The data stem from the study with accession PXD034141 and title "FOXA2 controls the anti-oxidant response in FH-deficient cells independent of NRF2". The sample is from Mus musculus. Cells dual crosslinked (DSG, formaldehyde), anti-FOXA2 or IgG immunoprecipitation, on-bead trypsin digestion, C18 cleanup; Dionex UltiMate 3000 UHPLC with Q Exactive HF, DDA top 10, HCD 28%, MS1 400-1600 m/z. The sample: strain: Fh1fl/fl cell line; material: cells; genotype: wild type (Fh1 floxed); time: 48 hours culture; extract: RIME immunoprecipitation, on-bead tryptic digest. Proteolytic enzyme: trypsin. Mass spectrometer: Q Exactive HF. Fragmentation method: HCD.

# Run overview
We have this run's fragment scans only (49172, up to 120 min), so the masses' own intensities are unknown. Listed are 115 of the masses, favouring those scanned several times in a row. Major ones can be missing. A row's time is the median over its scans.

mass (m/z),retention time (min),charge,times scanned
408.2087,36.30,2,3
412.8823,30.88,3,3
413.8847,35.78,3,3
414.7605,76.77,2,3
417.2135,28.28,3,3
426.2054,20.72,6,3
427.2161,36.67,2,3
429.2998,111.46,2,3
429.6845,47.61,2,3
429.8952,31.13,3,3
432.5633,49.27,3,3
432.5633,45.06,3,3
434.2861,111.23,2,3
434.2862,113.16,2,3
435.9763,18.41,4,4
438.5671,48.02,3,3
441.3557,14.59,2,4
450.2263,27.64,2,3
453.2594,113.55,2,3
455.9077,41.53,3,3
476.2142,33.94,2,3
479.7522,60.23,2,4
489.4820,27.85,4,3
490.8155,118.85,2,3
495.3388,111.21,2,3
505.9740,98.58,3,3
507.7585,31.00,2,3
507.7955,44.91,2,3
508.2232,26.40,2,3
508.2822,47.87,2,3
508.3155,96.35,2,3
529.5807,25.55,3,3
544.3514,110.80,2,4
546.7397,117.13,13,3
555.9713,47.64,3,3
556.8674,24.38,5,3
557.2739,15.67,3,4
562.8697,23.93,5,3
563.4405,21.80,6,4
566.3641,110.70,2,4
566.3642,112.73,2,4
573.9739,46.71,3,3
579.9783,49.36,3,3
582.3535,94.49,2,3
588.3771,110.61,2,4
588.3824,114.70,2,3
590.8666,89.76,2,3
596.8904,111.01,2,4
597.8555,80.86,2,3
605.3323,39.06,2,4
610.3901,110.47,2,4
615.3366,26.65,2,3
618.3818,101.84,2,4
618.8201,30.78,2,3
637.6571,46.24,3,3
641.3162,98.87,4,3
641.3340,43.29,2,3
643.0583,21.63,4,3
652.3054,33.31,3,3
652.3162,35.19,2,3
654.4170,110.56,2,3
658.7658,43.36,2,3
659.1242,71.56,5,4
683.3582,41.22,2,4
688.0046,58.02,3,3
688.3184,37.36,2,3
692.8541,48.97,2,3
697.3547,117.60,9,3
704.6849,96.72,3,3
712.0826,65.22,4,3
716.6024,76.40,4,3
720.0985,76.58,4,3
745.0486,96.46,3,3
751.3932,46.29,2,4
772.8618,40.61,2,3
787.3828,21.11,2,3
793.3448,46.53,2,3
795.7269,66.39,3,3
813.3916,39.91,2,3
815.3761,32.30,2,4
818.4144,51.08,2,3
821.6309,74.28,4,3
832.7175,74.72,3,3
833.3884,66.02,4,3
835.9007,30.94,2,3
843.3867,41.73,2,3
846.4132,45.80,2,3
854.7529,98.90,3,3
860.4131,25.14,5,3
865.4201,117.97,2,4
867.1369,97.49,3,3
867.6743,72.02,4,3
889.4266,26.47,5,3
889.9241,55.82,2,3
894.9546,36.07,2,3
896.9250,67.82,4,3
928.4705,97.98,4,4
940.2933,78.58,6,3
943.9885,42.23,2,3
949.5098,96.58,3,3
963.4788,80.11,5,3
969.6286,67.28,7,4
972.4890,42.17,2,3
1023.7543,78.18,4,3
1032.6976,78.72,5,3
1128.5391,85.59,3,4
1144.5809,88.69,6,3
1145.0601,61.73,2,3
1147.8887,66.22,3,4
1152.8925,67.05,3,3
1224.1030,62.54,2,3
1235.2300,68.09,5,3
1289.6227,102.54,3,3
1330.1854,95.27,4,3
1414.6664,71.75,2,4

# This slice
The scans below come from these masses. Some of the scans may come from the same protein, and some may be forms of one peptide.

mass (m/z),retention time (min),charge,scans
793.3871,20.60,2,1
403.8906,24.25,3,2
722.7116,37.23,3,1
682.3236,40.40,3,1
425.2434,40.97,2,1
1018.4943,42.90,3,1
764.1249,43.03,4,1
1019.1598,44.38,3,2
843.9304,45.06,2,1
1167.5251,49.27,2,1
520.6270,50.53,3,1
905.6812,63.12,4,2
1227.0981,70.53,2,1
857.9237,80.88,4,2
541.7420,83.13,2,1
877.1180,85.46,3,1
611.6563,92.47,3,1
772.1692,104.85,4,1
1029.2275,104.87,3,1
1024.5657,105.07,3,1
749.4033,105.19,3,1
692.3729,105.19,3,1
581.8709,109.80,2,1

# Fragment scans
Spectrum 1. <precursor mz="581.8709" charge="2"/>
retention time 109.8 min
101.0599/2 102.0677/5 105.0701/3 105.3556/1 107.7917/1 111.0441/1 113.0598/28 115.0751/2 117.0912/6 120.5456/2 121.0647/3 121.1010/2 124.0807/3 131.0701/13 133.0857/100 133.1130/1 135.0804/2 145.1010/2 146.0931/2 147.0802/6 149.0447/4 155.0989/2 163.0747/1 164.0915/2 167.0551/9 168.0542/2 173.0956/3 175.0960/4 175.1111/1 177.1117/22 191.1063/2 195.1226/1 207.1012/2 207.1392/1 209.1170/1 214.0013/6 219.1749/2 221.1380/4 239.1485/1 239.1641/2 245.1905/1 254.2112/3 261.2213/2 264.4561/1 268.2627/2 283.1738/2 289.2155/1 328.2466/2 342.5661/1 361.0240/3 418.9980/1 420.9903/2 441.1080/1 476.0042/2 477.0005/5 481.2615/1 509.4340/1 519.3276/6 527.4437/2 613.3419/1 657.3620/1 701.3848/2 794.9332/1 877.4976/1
Best hit: no confident match

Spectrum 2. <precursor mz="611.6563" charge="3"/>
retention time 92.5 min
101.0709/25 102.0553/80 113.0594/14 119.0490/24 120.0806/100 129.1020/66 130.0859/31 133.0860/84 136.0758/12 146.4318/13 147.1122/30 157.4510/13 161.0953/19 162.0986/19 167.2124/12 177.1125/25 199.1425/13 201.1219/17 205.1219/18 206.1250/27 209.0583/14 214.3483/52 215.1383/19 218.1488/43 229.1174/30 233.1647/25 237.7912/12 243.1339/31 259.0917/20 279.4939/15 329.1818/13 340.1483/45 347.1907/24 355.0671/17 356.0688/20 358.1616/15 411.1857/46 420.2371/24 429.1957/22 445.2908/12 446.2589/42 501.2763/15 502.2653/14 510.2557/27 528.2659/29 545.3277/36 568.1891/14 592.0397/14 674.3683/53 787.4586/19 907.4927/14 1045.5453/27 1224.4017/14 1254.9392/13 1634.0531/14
Best hit: EDLAVFIEELEVVEAK - 0.99
Peak annotations: a(1) at 102.0553, imm. F at 120.0806, y(1)-H2O at 129.1020, y(1)-NH3 at 130.0859, y(1) at 147.1122, int(VV) at 199.1425, y(2)-NH3 at 201.1219, int(IE-CO) at 215.1383, y(2) at 218.1488, int(DL) at 229.1174, int(IE) at 243.1339, int(EE) at 259.0917, y(3)-H2O at 329.1818, b(3)-H2O at 340.1483, y(3) at 347.1907, b(3) at 358.1616, b(4)-H2O at 411.1857, b(4) at 429.1957, y(4) at 446.2589, b(5)-H2O at 510.2557, b(5) at 528.2659, y(5) at 545.3277, y(6) at 674.3683, y(7) at 787.4586, y(9) at 1045.5453

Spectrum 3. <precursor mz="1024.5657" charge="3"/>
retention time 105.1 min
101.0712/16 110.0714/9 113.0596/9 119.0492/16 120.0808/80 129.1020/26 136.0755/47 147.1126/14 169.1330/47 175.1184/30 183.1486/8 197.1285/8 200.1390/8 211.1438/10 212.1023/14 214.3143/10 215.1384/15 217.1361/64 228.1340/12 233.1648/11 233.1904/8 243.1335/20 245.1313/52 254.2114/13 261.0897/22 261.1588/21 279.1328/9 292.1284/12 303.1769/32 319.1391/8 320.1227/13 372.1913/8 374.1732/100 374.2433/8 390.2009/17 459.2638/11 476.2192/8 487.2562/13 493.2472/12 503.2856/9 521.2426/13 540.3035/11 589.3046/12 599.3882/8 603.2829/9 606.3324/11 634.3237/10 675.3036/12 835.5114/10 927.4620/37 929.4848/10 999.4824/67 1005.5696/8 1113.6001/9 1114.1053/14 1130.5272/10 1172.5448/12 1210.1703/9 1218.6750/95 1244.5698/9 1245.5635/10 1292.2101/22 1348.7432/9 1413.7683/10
Best hit: LMELFPLSELIEFLEANEVPRPITLR with an M+2 precursor - 0.90
Peak annotations: imm. F at 120.0808, int(VP-CO) at 169.1330, y(1) at 175.1184, int(PL-CO) at 183.1486, int(VP) at 197.1285, int(PL) at 211.1438, int(IT) at 215.1384, a(2) at 217.1361, int(LF-CO) at 233.1648, int(EL) at 243.1335, b(2) at 245.1313, int(ME) at 261.0897, int(LF) at 261.1588, int(ELF-H2O) at 372.1913, b(3) at 374.1732, int(ELF) at 390.2009, a(4) at 459.2638, b(4) at 487.2562, int(LIEF) at 503.2856, int(MELF) at 521.2426, int(PLSEL) at 540.3035, y(5) at 599.3882, a(5) at 606.3324, b(5) at 634.3237, y(7)-NH3 at 835.5114, y(17)^2 at 1005.5696, y(19)^2 at 1113.6001, y(19)^2 13C at 1114.1053, y(21)-NH3^2 at 1210.1703, y(21)^2 at 1218.6750, y(22)^2 at 1292.2101, y(23)^2 at 1348.7432

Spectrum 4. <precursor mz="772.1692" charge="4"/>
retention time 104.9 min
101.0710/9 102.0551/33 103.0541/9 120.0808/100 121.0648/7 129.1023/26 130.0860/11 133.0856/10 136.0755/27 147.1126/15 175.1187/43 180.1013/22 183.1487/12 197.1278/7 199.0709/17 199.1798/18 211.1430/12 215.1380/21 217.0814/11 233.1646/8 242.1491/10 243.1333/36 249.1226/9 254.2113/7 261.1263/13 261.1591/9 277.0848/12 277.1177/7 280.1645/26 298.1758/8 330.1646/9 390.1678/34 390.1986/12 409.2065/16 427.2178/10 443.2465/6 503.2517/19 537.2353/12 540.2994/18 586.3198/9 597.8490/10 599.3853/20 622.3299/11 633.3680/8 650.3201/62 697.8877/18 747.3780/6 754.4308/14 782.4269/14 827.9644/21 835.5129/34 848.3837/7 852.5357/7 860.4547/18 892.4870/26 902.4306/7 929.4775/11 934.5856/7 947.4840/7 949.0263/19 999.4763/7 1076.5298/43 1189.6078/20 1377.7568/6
Best hit: LM[+15.9949]ELFPLSELIEFLEANEVPRPITLR - 0.99
Peak annotations: imm. E at 102.0551, imm. F at 120.0808, y(1) at 175.1187, int(PL-CO) at 183.1487, b(2)-CH4SO at 197.1278, int(SE-H2O) at 199.0709, int(PL) at 211.1430, int(IT) at 215.1380, int(SE) at 217.0814, int(LF-CO) at 233.1646, int(EL) at 243.1333, int(EF-CO) at 249.1226, b(2) at 261.1263, int(LF) at 261.1591, int(M[+15.9949]E) at 277.0848, int(EF) at 277.1177, int(PLS-H2O) at 280.1645, int(PLS) at 298.1758, int(LSE) at 330.1646, b(3) at 390.1678, int(ELF) at 390.1986, int(PLSE) at 427.2178, int(LSEL) at 443.2465, b(4) at 503.2517, int(M[+15.9949]ELF) at 537.2353, int(PLSEL) at 540.2994, b(5)-CH4SO at 586.3198, y(10)^2 at 597.8490, y(5) at 599.3853, y(11)^2 at 633.3680, b(5) at 650.3201, y(12)^2 at 697.8877, b(6) at 747.3780, y(13)^2 at 754.4308, y(14)^2 at 827.9644, y(7)-NH3 at 835.5129, y(7) at 852.5357, b(7) at 860.4547, y(15)^2 at 892.4870, b(8)-H2O at 929.4775, y(8)-NH3 at 934.5856, b(8) at 947.4840, y(16)^2 at 949.0263, b(9) at 1076.5298, b(10) at 1189.6078

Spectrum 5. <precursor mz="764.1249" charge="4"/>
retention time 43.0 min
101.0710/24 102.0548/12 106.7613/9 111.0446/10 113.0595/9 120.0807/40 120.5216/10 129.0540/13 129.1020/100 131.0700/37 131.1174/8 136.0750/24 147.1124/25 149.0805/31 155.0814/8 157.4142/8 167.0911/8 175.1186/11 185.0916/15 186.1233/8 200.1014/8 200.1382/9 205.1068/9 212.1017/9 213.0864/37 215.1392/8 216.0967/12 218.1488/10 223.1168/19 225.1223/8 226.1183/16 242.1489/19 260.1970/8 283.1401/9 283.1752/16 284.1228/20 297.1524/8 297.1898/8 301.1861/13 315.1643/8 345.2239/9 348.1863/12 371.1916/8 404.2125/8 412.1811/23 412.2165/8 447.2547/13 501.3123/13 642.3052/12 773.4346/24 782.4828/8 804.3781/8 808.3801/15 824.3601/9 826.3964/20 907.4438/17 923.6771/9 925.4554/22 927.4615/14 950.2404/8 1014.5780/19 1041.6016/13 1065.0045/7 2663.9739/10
Best hit: GPGLSTEPSVPDAQVSTRPSQSAGNADVNSK - 0.90
Peak annotations: imm. Q at 101.0710, imm. E at 102.0548, y(1)-H2O at 129.1020, y(1) at 147.1124, b(2) at 155.0814, b(3) at 212.1017, y(3) at 348.1863, b(5) at 412.2165, y(4) at 447.2547, b(7) at 642.3052, y(8) at 804.3781, b(9)-H2O at 808.3801, b(9) at 826.3964, b(10)-H2O at 907.4438, b(10) at 925.4554, y(21)^2 at 1065.0045

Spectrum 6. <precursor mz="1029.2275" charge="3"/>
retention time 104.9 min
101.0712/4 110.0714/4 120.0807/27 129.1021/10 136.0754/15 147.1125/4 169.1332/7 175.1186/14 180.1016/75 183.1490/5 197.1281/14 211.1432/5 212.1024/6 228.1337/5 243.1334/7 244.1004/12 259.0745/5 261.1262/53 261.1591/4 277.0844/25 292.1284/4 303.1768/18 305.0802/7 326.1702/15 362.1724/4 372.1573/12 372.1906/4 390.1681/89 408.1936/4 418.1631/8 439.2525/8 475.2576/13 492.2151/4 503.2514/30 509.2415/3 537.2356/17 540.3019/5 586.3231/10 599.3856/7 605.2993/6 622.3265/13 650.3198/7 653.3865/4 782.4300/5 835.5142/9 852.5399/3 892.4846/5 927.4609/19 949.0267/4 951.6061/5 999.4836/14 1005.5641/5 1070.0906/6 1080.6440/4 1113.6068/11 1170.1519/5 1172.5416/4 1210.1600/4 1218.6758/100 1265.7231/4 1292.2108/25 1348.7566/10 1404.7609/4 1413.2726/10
The same neutral mass as scan 4, at another charge and at about the same time. The peaks in common include that scan's b(3), b(4), b(5), y(1), y(5), y(7), y(15)^2 and y(16)^2.
Best hit: LM[+15.9949]ELFPLSELIEFLEANEVPRPITLR - 0.99
Peak annotations: imm. F at 120.0807, y(1) at 175.1186, int(PL-CO) at 183.1490, b(2)-CH4SO at 197.1281, int(PL) at 211.1432, int(EL) at 243.1334, int(M[+15.9949]E-H2O) at 259.0745, b(2) at 261.1262, int(LF) at 261.1591, int(M[+15.9949]E) at 277.0844, b(3)-CH4SO at 326.1702, a(3) at 362.1724, b(3)-H2O at 372.1573, b(3) at 390.1681, b(4)-CH4SO at 439.2525, a(4) at 475.2576, b(4) at 503.2514, int(M[+15.9949]ELF) at 537.2356, int(PLSEL) at 540.3019, b(5)-CH4SO at 586.3231, y(5) at 599.3856, a(5) at 622.3265, b(5) at 650.3198, int(PLSELI) at 653.3865, y(7)-NH3 at 835.5142, y(7) at 852.5399, y(15)^2 at 892.4846, y(16)^2 at 949.0267, y(8) at 951.6061, y(17)^2 at 1005.5641, y(18)^2 at 1070.0906, y(9) at 1080.6440, y(19)^2 at 1113.6068, y(20)^2 at 1170.1519, y(21)-NH3^2 at 1210.1600, y(21)^2 at 1218.6758, y(11) at 1265.7231, y(22)^2 at 1292.2108, y(23)^2 at 1348.7566, y(24)-NH3^2 at 1404.7609, y(24)^2 at 1413.2726

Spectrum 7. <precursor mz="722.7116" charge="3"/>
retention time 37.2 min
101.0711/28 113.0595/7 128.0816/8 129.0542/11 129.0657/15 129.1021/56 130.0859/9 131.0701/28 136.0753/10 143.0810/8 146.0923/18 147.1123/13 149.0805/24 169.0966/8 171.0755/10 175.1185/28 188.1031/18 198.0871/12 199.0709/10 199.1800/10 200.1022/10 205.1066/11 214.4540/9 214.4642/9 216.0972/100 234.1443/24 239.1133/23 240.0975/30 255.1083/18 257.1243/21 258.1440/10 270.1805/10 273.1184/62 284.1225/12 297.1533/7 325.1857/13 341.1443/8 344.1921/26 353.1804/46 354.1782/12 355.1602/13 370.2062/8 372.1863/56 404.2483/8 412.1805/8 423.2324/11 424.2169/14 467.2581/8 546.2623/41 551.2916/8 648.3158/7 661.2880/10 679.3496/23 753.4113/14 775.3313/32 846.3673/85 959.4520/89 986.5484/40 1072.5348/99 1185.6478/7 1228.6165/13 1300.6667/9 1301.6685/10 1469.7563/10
Best hit: QQLAQQPAN[+0.9840]GAAPLKEDAVSK with an M+1 precursor - 0.90
Peak annotations: a(1) at 101.0711, y(1)-H2O at 129.1021, y(1)-NH3 at 130.0859, y(1) at 147.1123, int(GAA) at 200.1022, y(2) at 234.1443, b(2)-H2O at 239.1133, b(2)-NH3 at 240.0975, b(2) at 257.1243, int(AVS) at 258.1440, int(PAN[+0.9840]) at 284.1225, int(QPA) at 297.1533, int(PAN[+0.9840]G) at 341.1443, b(3)-NH3 at 353.1804, int(QQP) at 354.1782, b(3) at 370.2062, y(4) at 404.2483, int(QPAN[+0.9840]) at 412.1805, b(4)-H2O at 423.2324, b(4)-NH3 at 424.2169, b(5)-H2O at 551.2916, y(6) at 648.3158, b(6)-H2O at 679.3496, y(9) at 986.5484, y(12) at 1185.6478, y(13) at 1300.6667, y(13) 13C at 1301.6685

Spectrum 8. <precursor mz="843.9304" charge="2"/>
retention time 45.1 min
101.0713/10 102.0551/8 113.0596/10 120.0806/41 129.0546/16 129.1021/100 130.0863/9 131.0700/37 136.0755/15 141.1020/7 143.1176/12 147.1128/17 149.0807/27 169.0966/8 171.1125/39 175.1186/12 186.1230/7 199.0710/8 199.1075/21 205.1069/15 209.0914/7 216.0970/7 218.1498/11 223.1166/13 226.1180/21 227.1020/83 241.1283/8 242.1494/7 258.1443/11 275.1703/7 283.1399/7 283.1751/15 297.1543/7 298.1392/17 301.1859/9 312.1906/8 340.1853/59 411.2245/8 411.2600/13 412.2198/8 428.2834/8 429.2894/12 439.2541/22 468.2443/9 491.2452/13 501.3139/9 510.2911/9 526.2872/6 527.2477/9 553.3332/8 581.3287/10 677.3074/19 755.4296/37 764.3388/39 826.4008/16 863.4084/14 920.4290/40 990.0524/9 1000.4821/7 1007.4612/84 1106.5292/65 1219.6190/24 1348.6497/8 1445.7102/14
Best hit: VAAPEIVSGVSGESEQK - 0.99
Peak annotations: imm. Q at 101.0713, imm. E at 102.0551, y(1)-H2O at 129.1021, y(1)-NH3 at 130.0863, a(2) at 143.1176, y(1) at 147.1128, b(2) at 171.1125, b(3) at 242.1494, y(2)-NH3 at 258.1443, y(2) at 275.1703, int(APE) at 298.1392, int(PEI) at 340.1853, int(APEI) at 411.2245, int(PEIV) at 439.2541, b(5) at 468.2443, y(4) at 491.2452, int(PEIVS) at 526.2872, a(6) at 553.3332, b(6) at 581.3287, y(6) at 677.3074, y(7) at 764.3388, y(8) at 863.4084, y(9) at 920.4290, y(10) at 1007.4612, y(11) at 1106.5292, y(12) at 1219.6190, y(13) at 1348.6497, y(14) at 1445.7102

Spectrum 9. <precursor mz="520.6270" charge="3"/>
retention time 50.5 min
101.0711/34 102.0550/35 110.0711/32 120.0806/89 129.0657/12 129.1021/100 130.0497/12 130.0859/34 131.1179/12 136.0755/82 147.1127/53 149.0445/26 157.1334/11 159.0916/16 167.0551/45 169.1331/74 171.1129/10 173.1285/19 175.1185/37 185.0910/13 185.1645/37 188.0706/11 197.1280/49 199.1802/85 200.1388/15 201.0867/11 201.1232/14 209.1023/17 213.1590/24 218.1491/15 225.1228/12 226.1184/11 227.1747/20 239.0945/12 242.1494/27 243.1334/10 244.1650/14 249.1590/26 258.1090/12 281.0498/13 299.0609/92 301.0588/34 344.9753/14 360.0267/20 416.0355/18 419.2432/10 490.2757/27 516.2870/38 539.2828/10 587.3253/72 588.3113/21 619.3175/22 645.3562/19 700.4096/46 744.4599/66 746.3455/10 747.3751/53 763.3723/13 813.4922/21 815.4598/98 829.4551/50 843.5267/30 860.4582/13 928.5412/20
Best hit: HAPLAEQILAGNAVR - 0.99
Peak annotations: imm. Q at 101.0711, imm. E at 102.0550, imm. H at 110.0711, y(1) at 175.1185, b(2) at 209.1023, b(4) at 419.2432, b(5) at 490.2757, y(5) at 516.2870, y(6) at 587.3253, b(6) at 619.3175, y(7) at 700.4096, b(7) at 747.3751, y(8) at 813.4922, b(8) at 860.4582

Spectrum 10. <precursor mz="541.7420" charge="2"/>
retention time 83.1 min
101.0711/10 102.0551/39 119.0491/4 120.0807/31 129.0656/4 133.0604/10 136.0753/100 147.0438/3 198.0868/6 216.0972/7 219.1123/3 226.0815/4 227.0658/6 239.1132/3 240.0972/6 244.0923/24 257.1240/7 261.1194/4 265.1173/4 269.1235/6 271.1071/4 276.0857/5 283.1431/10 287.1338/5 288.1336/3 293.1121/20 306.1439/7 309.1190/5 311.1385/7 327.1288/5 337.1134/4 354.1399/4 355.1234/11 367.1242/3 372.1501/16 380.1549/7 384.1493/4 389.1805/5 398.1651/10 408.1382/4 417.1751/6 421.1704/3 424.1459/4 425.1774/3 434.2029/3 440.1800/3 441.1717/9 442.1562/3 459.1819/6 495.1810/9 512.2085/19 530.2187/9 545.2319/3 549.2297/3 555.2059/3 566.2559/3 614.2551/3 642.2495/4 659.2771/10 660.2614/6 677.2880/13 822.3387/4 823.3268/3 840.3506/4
Best hit: no confident match

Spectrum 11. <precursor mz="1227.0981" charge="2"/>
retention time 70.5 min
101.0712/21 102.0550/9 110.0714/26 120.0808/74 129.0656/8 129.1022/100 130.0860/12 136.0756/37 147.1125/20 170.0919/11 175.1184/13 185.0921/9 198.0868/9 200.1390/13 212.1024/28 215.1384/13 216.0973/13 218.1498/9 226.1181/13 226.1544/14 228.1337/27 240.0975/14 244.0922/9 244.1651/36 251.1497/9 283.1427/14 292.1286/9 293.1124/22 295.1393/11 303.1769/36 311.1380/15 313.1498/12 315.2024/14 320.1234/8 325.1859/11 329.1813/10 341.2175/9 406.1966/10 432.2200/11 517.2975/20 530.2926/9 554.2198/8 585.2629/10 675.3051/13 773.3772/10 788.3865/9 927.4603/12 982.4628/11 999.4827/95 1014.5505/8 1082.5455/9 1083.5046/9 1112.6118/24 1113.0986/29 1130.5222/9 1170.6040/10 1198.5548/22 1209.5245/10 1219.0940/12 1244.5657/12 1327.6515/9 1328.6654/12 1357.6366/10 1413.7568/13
Best hit: QNRNPVWYQALTHGLNEEQR - 0.85 / other - 0.15
Peak annotations: a(1) at 101.0712, imm. E at 102.0550, imm. H at 110.0714, imm. Y at 136.0756, y(1) at 175.1184, y(2) at 303.1769, y(3) at 432.2200, y(5) at 675.3051, y(6) at 788.3865, y(8) at 982.4628, y(9) at 1083.5046

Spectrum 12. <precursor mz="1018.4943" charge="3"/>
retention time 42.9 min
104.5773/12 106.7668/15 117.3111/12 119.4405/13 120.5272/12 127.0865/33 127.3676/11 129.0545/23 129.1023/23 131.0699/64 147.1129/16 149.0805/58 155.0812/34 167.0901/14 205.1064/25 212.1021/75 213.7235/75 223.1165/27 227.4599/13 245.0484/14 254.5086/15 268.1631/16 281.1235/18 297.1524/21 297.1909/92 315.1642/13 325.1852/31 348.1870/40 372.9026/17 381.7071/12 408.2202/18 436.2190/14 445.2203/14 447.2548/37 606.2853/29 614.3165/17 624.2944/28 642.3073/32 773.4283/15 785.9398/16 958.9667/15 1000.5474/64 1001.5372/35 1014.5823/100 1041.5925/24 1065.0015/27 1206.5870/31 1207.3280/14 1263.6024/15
The same neutral mass as scan 5, at another charge and at about the same time. Recurring here: that scan's b(2), b(3), b(7), y(1), y(3), y(4) and y(21)^2.
Best hit: GPGLSTEPSVPDAQVSTRPSQSAGNADVNSK - 0.90
Peak annotations: a(2) at 127.0865, y(1)-H2O at 129.1023, y(1) at 147.1129, b(2) at 155.0812, b(3) at 212.1021, int(PGL) at 268.1631, int(QVS-H2O) at 297.1524, a(4) at 297.1909, int(QVS) at 315.1642, b(4) at 325.1852, y(3) at 348.1870, y(4) at 447.2548, a(7) at 614.3165, b(7)-H2O at 624.2944, b(7) at 642.3073, y(19)^2 at 958.9667, y(21)^2 at 1065.0015, y(24)^2 at 1206.5870

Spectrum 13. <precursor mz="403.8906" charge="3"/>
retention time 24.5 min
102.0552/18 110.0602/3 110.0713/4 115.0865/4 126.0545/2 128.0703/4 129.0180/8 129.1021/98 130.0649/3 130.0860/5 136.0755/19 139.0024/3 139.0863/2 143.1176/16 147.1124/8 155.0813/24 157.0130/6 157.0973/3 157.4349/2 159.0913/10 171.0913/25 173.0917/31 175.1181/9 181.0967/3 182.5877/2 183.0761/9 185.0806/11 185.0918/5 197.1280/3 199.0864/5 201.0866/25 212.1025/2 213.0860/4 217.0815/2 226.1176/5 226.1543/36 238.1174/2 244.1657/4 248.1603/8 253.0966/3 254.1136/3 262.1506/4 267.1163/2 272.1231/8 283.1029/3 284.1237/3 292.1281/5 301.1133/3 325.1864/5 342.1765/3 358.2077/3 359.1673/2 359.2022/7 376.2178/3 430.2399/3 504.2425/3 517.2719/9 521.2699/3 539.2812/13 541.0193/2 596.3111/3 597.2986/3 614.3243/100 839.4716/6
Best hit: EAAVPKPSAPSR - 0.99
Peak annotations: a(1) at 102.0552, a(2) at 173.0917, y(1) at 175.1181, b(2)-H2O at 183.0761, b(2) at 201.0866, b(3)-H2O at 254.1136, y(2) at 262.1506, b(3) at 272.1231, y(3)-NH3 at 342.1765, y(3) at 359.2022, y(4) at 430.2399, y(5) at 517.2719, y(6)-H2O at 596.3111, y(6)-NH3 at 597.2986, y(6) at 614.3243, y(8) at 839.4716

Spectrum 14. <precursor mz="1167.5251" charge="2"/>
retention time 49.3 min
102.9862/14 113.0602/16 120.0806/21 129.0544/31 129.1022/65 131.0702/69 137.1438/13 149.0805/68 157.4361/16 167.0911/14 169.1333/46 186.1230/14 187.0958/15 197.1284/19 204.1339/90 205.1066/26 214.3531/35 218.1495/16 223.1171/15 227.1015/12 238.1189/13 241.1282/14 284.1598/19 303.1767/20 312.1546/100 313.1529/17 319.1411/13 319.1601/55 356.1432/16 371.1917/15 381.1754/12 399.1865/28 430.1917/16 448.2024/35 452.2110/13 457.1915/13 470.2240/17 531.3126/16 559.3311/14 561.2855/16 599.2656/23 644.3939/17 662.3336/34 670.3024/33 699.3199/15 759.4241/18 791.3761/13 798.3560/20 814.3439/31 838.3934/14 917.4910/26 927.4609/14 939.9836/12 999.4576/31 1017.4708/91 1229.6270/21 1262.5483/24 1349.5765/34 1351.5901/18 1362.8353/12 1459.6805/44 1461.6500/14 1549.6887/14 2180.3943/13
Best hit: SVPVDSAEAQSGGMPEETLEN[+0.9840]GK with an M+1 precursor - 0.80 / SVPVDSAEAQ[+0.9840]SGGMPEETLEN[+0.9840]GK - 0.10
Peak annotations, assuming the first: y(1)-H2O at 129.1022, y(2)-H2O at 186.1230, y(2) at 204.1339, b(3) at 284.1598, int(PVD) at 312.1546, y(3) at 319.1601, int(PEE) at 356.1432, int(PVDS) at 399.1865, y(4)-H2O at 430.1917, y(4) at 448.2024, int(PEET) at 457.1915, int(PVDSA) at 470.2240, y(5) at 561.2855, int(PVDSAE) at 599.2656, y(6) at 662.3336, int(PEETLE) at 699.3199, y(7) at 791.3761, b(9)-H2O at 838.3934, y(9)-H2O at 999.4576, y(9) at 1017.4708, y(12) at 1262.5483, y(13) at 1349.5765

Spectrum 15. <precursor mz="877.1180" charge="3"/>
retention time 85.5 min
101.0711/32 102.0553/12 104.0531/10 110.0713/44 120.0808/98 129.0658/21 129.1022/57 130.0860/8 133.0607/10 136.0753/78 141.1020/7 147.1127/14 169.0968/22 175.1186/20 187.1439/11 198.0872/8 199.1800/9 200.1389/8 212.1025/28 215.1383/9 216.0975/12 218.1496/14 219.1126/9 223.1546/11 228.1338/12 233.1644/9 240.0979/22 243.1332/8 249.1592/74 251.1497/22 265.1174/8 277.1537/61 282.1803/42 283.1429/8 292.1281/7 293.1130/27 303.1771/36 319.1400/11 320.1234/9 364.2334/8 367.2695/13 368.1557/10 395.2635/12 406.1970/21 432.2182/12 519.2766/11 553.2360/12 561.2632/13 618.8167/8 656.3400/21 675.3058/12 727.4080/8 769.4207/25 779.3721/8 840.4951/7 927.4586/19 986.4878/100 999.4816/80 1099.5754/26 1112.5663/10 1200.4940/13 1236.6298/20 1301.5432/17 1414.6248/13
Best hit: IYVPALIFGQLLTSSNYDDDEKK - 0.90
Peak annotations: imm. Q at 101.0711, imm. E at 102.0553, imm. F at 120.0808, y(1)-H2O at 129.1022, y(1)-NH3 at 130.0860, imm. Y at 136.0753, y(1) at 147.1127, a(2) at 249.1592, b(2) at 277.1537, int(PAL) at 282.1803, int(PALI) at 395.2635, y(4) at 519.2766, y(10) at 1200.4940, y(11) at 1301.5432, y(12) at 1414.6248

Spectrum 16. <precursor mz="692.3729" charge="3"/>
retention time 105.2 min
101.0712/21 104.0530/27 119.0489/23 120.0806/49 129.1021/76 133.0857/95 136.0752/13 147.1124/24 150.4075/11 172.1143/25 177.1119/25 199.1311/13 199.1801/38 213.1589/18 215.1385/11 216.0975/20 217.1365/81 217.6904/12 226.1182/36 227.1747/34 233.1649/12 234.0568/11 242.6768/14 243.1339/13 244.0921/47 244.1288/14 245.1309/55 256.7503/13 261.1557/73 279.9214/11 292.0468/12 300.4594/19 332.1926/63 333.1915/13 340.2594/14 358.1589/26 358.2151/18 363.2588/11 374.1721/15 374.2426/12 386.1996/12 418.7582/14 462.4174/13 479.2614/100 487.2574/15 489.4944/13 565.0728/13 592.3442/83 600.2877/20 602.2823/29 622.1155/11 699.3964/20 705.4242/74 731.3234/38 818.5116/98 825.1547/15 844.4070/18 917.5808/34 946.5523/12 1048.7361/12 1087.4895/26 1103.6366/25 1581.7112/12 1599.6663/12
Best hit: MLLEDELQDAVLLLFANK - 0.99
Peak annotations: imm. Q at 101.0712, imm. M at 104.0530, imm. F at 120.0806, y(1)-H2O at 129.1021, y(1) at 147.1124, int(LL-CO) at 199.1801, int(VL) at 213.1589, int(LE-CO) at 215.1385, int(QD-CO) at 216.0975, a(2) at 217.1365, int(LL) at 227.1747, int(LE) at 243.1339, int(QD) at 244.0921, y(2)-NH3 at 244.1288, b(2) at 245.1309, y(2) at 261.1557, y(3) at 332.1926, int(LLL) at 340.2594, int(LED) at 358.1589, b(3) at 358.2151, int(LLF) at 374.2426, y(4) at 479.2614, b(4) at 487.2574, y(5) at 592.3442, b(5) at 602.2823, y(6) at 705.4242, b(6) at 731.3234, y(7) at 818.5116, b(7) at 844.4070, y(8) at 917.5808, b(9) at 1087.4895, y(10) at 1103.6366

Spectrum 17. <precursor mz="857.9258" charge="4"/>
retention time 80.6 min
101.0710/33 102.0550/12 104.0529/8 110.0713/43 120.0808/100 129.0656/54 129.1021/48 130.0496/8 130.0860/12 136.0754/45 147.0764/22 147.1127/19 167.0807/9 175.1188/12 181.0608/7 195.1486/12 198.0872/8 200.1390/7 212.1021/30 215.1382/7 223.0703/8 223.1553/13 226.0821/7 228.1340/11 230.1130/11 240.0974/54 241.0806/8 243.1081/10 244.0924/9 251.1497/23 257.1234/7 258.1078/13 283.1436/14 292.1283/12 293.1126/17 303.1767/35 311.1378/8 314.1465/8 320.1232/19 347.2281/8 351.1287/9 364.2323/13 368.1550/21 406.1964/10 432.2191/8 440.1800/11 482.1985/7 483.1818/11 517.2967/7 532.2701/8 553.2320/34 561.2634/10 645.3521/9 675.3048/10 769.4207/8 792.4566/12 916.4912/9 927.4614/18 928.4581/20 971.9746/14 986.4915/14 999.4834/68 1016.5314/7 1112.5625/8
Best hit: NFAFLEFRSVDETTQAM[+15.9949]AFDGIIFQGQSLK with an M+2 precursor - 0.30 / other - 0.70
Peak annotations: imm. Q at 101.0710, imm. E at 102.0550, imm. M at 104.0529, imm. F at 120.0808, y(1)-H2O at 129.1021, y(1)-NH3 at 130.0860, y(1) at 147.1127, y(3) at 347.2281, y(17)-NH3^2 at 927.4614, y(18)^2 at 986.4915, b(9) at 1112.5625

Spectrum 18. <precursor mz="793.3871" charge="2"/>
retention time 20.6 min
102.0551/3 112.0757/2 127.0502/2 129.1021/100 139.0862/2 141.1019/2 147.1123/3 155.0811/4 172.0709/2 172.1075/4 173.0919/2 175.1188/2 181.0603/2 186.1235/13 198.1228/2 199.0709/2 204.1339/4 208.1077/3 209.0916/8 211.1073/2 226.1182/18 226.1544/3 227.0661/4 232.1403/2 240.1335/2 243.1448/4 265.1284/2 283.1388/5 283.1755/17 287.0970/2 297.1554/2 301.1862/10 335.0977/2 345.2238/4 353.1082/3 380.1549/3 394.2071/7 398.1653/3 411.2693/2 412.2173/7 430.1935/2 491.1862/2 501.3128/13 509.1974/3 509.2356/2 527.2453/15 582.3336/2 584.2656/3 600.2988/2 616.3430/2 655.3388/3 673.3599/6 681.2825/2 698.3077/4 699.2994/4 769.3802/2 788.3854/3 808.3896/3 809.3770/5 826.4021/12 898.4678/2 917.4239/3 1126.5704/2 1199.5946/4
Best hit: KDADLPWERNEGR - 0.40 / other - 0.60
Peak annotations: imm. E at 102.0551, y(1) at 175.1188, b(2)-H2O at 226.1182, y(2) at 232.1403, b(3)-H2O at 297.1554, b(4) at 430.1935, b(7)-H2O at 808.3896, b(7)-NH3 at 809.3770, b(7) at 826.4021

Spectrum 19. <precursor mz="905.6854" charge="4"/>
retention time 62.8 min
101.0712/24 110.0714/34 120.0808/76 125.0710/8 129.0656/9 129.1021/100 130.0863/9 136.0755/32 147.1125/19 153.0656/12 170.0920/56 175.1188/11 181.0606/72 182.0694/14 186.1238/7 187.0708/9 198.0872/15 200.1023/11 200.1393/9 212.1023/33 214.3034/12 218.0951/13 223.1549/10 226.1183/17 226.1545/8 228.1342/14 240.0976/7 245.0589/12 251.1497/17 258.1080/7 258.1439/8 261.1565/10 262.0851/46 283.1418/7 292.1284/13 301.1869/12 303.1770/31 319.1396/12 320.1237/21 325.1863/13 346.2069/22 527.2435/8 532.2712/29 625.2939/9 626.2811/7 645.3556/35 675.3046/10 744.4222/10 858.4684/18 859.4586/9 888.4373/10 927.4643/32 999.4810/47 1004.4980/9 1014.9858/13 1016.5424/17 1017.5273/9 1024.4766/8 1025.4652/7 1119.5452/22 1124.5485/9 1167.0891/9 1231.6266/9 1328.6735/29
Best hit: no confident match

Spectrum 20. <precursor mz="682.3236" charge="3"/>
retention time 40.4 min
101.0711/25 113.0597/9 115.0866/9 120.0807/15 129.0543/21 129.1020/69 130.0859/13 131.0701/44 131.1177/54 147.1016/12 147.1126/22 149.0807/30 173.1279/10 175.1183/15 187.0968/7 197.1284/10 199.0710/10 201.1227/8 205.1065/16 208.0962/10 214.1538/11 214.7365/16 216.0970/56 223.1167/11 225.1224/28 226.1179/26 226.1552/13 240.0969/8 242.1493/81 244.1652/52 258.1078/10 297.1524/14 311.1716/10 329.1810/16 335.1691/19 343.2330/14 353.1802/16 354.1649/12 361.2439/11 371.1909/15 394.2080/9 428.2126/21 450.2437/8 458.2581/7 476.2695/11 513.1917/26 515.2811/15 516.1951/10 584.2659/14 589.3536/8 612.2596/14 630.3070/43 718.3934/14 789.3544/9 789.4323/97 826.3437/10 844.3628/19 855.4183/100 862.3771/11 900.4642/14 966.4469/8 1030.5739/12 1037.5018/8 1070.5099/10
Best hit: LQETSDTSLSQPQN[+0.9840]GDVPK - 0.99
Peak annotations: imm. Q at 101.0711, y(1)-H2O at 129.1020, y(1)-NH3 at 130.0859, y(1) at 147.1126, a(2) at 214.1538, b(2)-NH3 at 225.1224, y(2)-H2O at 226.1552, b(2) at 242.1493, y(2) at 244.1652, int(LSQ-H2O) at 311.1716, int(LSQ) at 329.1810, y(3) at 343.2330, b(3)-H2O at 353.1802, b(3)-NH3 at 354.1649, b(3) at 371.1909, y(8)^2 at 428.2126, y(4) at 458.2581, int(PQN[+0.9840]GD) at 513.1917, y(5) at 515.2811, int(PQN[+0.9840]GDV) at 612.2596, y(6) at 630.3070, b(8)-H2O at 844.3628, y(8) at 855.4183, b(8) at 862.3771, y(18)^2 at 966.4469, y(10) at 1070.5099

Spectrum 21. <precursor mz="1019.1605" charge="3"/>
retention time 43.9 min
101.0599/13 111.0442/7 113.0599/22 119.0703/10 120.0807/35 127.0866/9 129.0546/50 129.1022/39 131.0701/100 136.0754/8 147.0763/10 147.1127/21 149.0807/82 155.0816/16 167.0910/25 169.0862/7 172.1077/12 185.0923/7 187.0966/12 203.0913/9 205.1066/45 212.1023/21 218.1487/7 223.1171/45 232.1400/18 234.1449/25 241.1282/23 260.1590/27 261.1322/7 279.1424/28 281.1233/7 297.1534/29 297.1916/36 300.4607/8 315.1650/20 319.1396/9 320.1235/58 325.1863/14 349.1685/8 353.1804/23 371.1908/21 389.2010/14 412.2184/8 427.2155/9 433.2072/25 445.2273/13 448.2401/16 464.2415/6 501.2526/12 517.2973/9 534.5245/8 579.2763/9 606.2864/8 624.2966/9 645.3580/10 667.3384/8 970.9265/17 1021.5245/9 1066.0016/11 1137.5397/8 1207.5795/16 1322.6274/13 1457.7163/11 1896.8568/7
Best hit: GPGLSTEPSVPDAQVSTRPSQSAGN[+0.9840]ADVN[+0.9840]SK - 0.40 / GPGLSTEPSVPDAQVSTRPSQ[+0.9840]SAGNADVN[+0.9840]SK - 0.25 / GPGLSTEPSVPDAQ[+0.9840]VSTRPSQSAGNADVN[+0.9840]SK - 0.20 / other - 0.15
Peak annotations, assuming the first: a(2) at 127.0866, y(1)-H2O at 129.1022, y(1) at 147.1127, b(2) at 155.0816, b(3) at 212.1023, y(2) at 234.1449, a(4) at 297.1916, b(4) at 325.1863, y(3) at 349.1685, b(5) at 412.2184, y(4) at 448.2401, b(7)-H2O at 624.2966, y(21)^2 at 1066.0016, b(12) at 1137.5397, y(24)^2 at 1207.5795, y(26)^2 at 1322.6274

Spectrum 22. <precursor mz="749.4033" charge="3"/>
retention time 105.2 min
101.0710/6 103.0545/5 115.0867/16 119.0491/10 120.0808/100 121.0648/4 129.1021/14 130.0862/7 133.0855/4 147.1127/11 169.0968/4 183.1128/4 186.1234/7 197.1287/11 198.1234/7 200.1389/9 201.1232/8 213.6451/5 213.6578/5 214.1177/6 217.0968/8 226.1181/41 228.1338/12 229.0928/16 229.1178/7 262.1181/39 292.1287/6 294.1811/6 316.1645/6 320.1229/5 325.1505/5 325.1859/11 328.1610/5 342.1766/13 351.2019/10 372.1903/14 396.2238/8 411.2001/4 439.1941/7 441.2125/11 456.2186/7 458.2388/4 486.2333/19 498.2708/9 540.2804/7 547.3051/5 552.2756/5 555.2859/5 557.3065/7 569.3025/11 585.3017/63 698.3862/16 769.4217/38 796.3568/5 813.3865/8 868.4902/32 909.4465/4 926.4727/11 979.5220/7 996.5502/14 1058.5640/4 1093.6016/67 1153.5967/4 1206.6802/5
Best hit: [-17.0265]-QIFNVNNLNLPQVALSFGFK - 0.99
Peak annotations: imm. Q at 101.0710, imm. F at 120.0808, y(1)-H2O at 129.1021, y(1)-NH3 at 130.0862, y(1) at 147.1127, int(LS-H2O) at 183.1128, int(NV-CO) at 186.1234, a(2) at 197.1287, int(PQ-CO) at 198.1234, int(NL-CO) at 200.1389, int(LS) at 201.1232, int(NV) at 214.1177, int(PQ) at 226.1181, int(NL) at 228.1338, int(NN) at 229.0928, int(FN) at 262.1181, int(SFG) at 292.1287, y(2) at 294.1811, int(NLP) at 325.1859, int(NVN) at 328.1610, int(NNL) at 342.1766, y(3) at 351.2019, b(3) at 372.1903, int(PQVA) at 396.2238, int(SFGF) at 439.1941, int(NNLN) at 456.2186, a(4) at 458.2388, b(4) at 486.2333, y(4) at 498.2708, y(10)^2 at 547.3051, a(5) at 557.3065, b(5) at 585.3017, y(6) at 698.3862, y(7) at 769.4217, b(7)-NH3 at 796.3568, b(7) at 813.3865, y(8) at 868.4902, b(8)-NH3 at 909.4465, b(8) at 926.4727, y(9)-NH3 at 979.5220, y(9) at 996.5502, y(10) at 1093.6016, b(10) at 1153.5967, y(11) at 1206.6802

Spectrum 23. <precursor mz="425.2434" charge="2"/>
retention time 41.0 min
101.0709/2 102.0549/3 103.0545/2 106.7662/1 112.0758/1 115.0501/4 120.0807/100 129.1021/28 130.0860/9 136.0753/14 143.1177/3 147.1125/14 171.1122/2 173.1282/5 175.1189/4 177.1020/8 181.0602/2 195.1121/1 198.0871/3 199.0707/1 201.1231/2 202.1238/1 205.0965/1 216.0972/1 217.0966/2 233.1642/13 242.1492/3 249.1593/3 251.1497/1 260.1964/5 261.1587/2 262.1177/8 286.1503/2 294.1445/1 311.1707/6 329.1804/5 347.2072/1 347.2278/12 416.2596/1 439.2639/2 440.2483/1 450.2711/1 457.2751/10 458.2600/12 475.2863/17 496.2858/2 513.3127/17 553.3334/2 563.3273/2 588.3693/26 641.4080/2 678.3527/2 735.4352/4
Best hit: NFLKEAK - 0.55 / NFIQVTK - 0.20 / other - 0.25
Peak annotations, assuming the first: imm. E at 102.0549, imm. F at 120.0807, y(1)-H2O at 129.1021, y(1)-NH3 at 130.0860, y(1) at 147.1125, y(2)-NH3 at 201.1231, int(FL-CO) at 233.1642, int(FL) at 261.1587, b(2) at 262.1177, y(3)-H2O at 329.1804, a(3) at 347.2072, y(4)-H2O at 457.2751, y(4)-NH3 at 458.2600, y(4) at 475.2863, y(5) at 588.3693, y(6) at 735.4352

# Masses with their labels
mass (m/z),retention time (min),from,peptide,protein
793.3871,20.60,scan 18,KDADLPWERNEGR (only a guess),-
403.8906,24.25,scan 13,EAAVPKPSAPSR,Nop2
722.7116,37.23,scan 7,QQLAQQPAN[+0.9840]GAAPLKEDAVSK with an M+1 precursor,Nop2
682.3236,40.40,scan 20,LQETSDTSLSQPQN[+0.9840]GDVPK,Ddx18
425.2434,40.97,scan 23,NFLKEAK (uncertain),-
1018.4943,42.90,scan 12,GPGLSTEPSVPDAQVSTRPSQSAGNADVNSK,Nop2
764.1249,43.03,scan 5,GPGLSTEPSVPDAQVSTRPSQSAGNADVNSK,Nop2
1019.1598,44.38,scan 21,GPGLSTEPSVPDAQVSTRPSQSAGN[+0.9840]ADVN[+0.9840]SK (site uncertain),Nop2
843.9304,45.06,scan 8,VAAPEIVSGVSGESEQK,Nvl
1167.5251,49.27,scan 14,SVPVDSAEAQSGGMPEETLEN[+0.9840]GK with an M+1 precursor (uncertain),Ddx18
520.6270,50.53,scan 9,HAPLAEQILAGNAVR,Bysl
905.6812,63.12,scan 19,no label,-
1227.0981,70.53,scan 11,QNRNPVWYQALTHGLNEEQR,Ipo7
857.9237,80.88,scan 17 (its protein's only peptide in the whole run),NFAFLEFRSVDETTQAM[+15.9949]AFDGIIFQGQSLK with an M+2 precursor (only a guess),"U2af2, if the peptide is right (rests on one peptide)"
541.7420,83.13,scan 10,no label,-
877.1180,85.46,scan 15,IYVPALIFGQLLTSSNYDDDEKK,Top2a
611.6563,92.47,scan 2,EDLAVFIEELEVVEAK,Top2a
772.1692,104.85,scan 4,LM[+15.9949]ELFPLSELIEFLEANEVPRPITLR,Nop2
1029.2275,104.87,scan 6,LM[+15.9949]ELFPLSELIEFLEANEVPRPITLR,Nop2
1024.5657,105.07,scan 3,LMELFPLSELIEFLEANEVPRPITLR with an M+2 precursor,Nop2
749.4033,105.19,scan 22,[-17.0265]-QIFNVNNLNLPQVALSFGFK,Ddx18
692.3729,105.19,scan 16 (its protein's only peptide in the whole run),MLLEDELQDAVLLLFANK,Arf4 (rests on one peptide)
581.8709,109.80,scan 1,no label,-

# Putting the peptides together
- Scans 2 and 15: 2 peptides of DNA topoisomerase 2-alpha (Top2a, Q01320). These scans cover residues 134-156 and 1166-1181 of its 1528 residues.
- Scans 3, 4, 5, 6, 7, 12, 13 and 21: 4 peptides of 28S rRNA (cytosine-C(5))-methyltransferase (Nop2, Q922K7). These scans cover residues 273-298, 641-671, 690-701 and 739-759 of its 793 residues.
- Scans 14, 20 and 22: 3 peptides of ATP-dependent RNA helicase DDX18 (Ddx18, Q8K363). These scans cover residues 27-45, 60-82 and 587-606 of its 660 residues.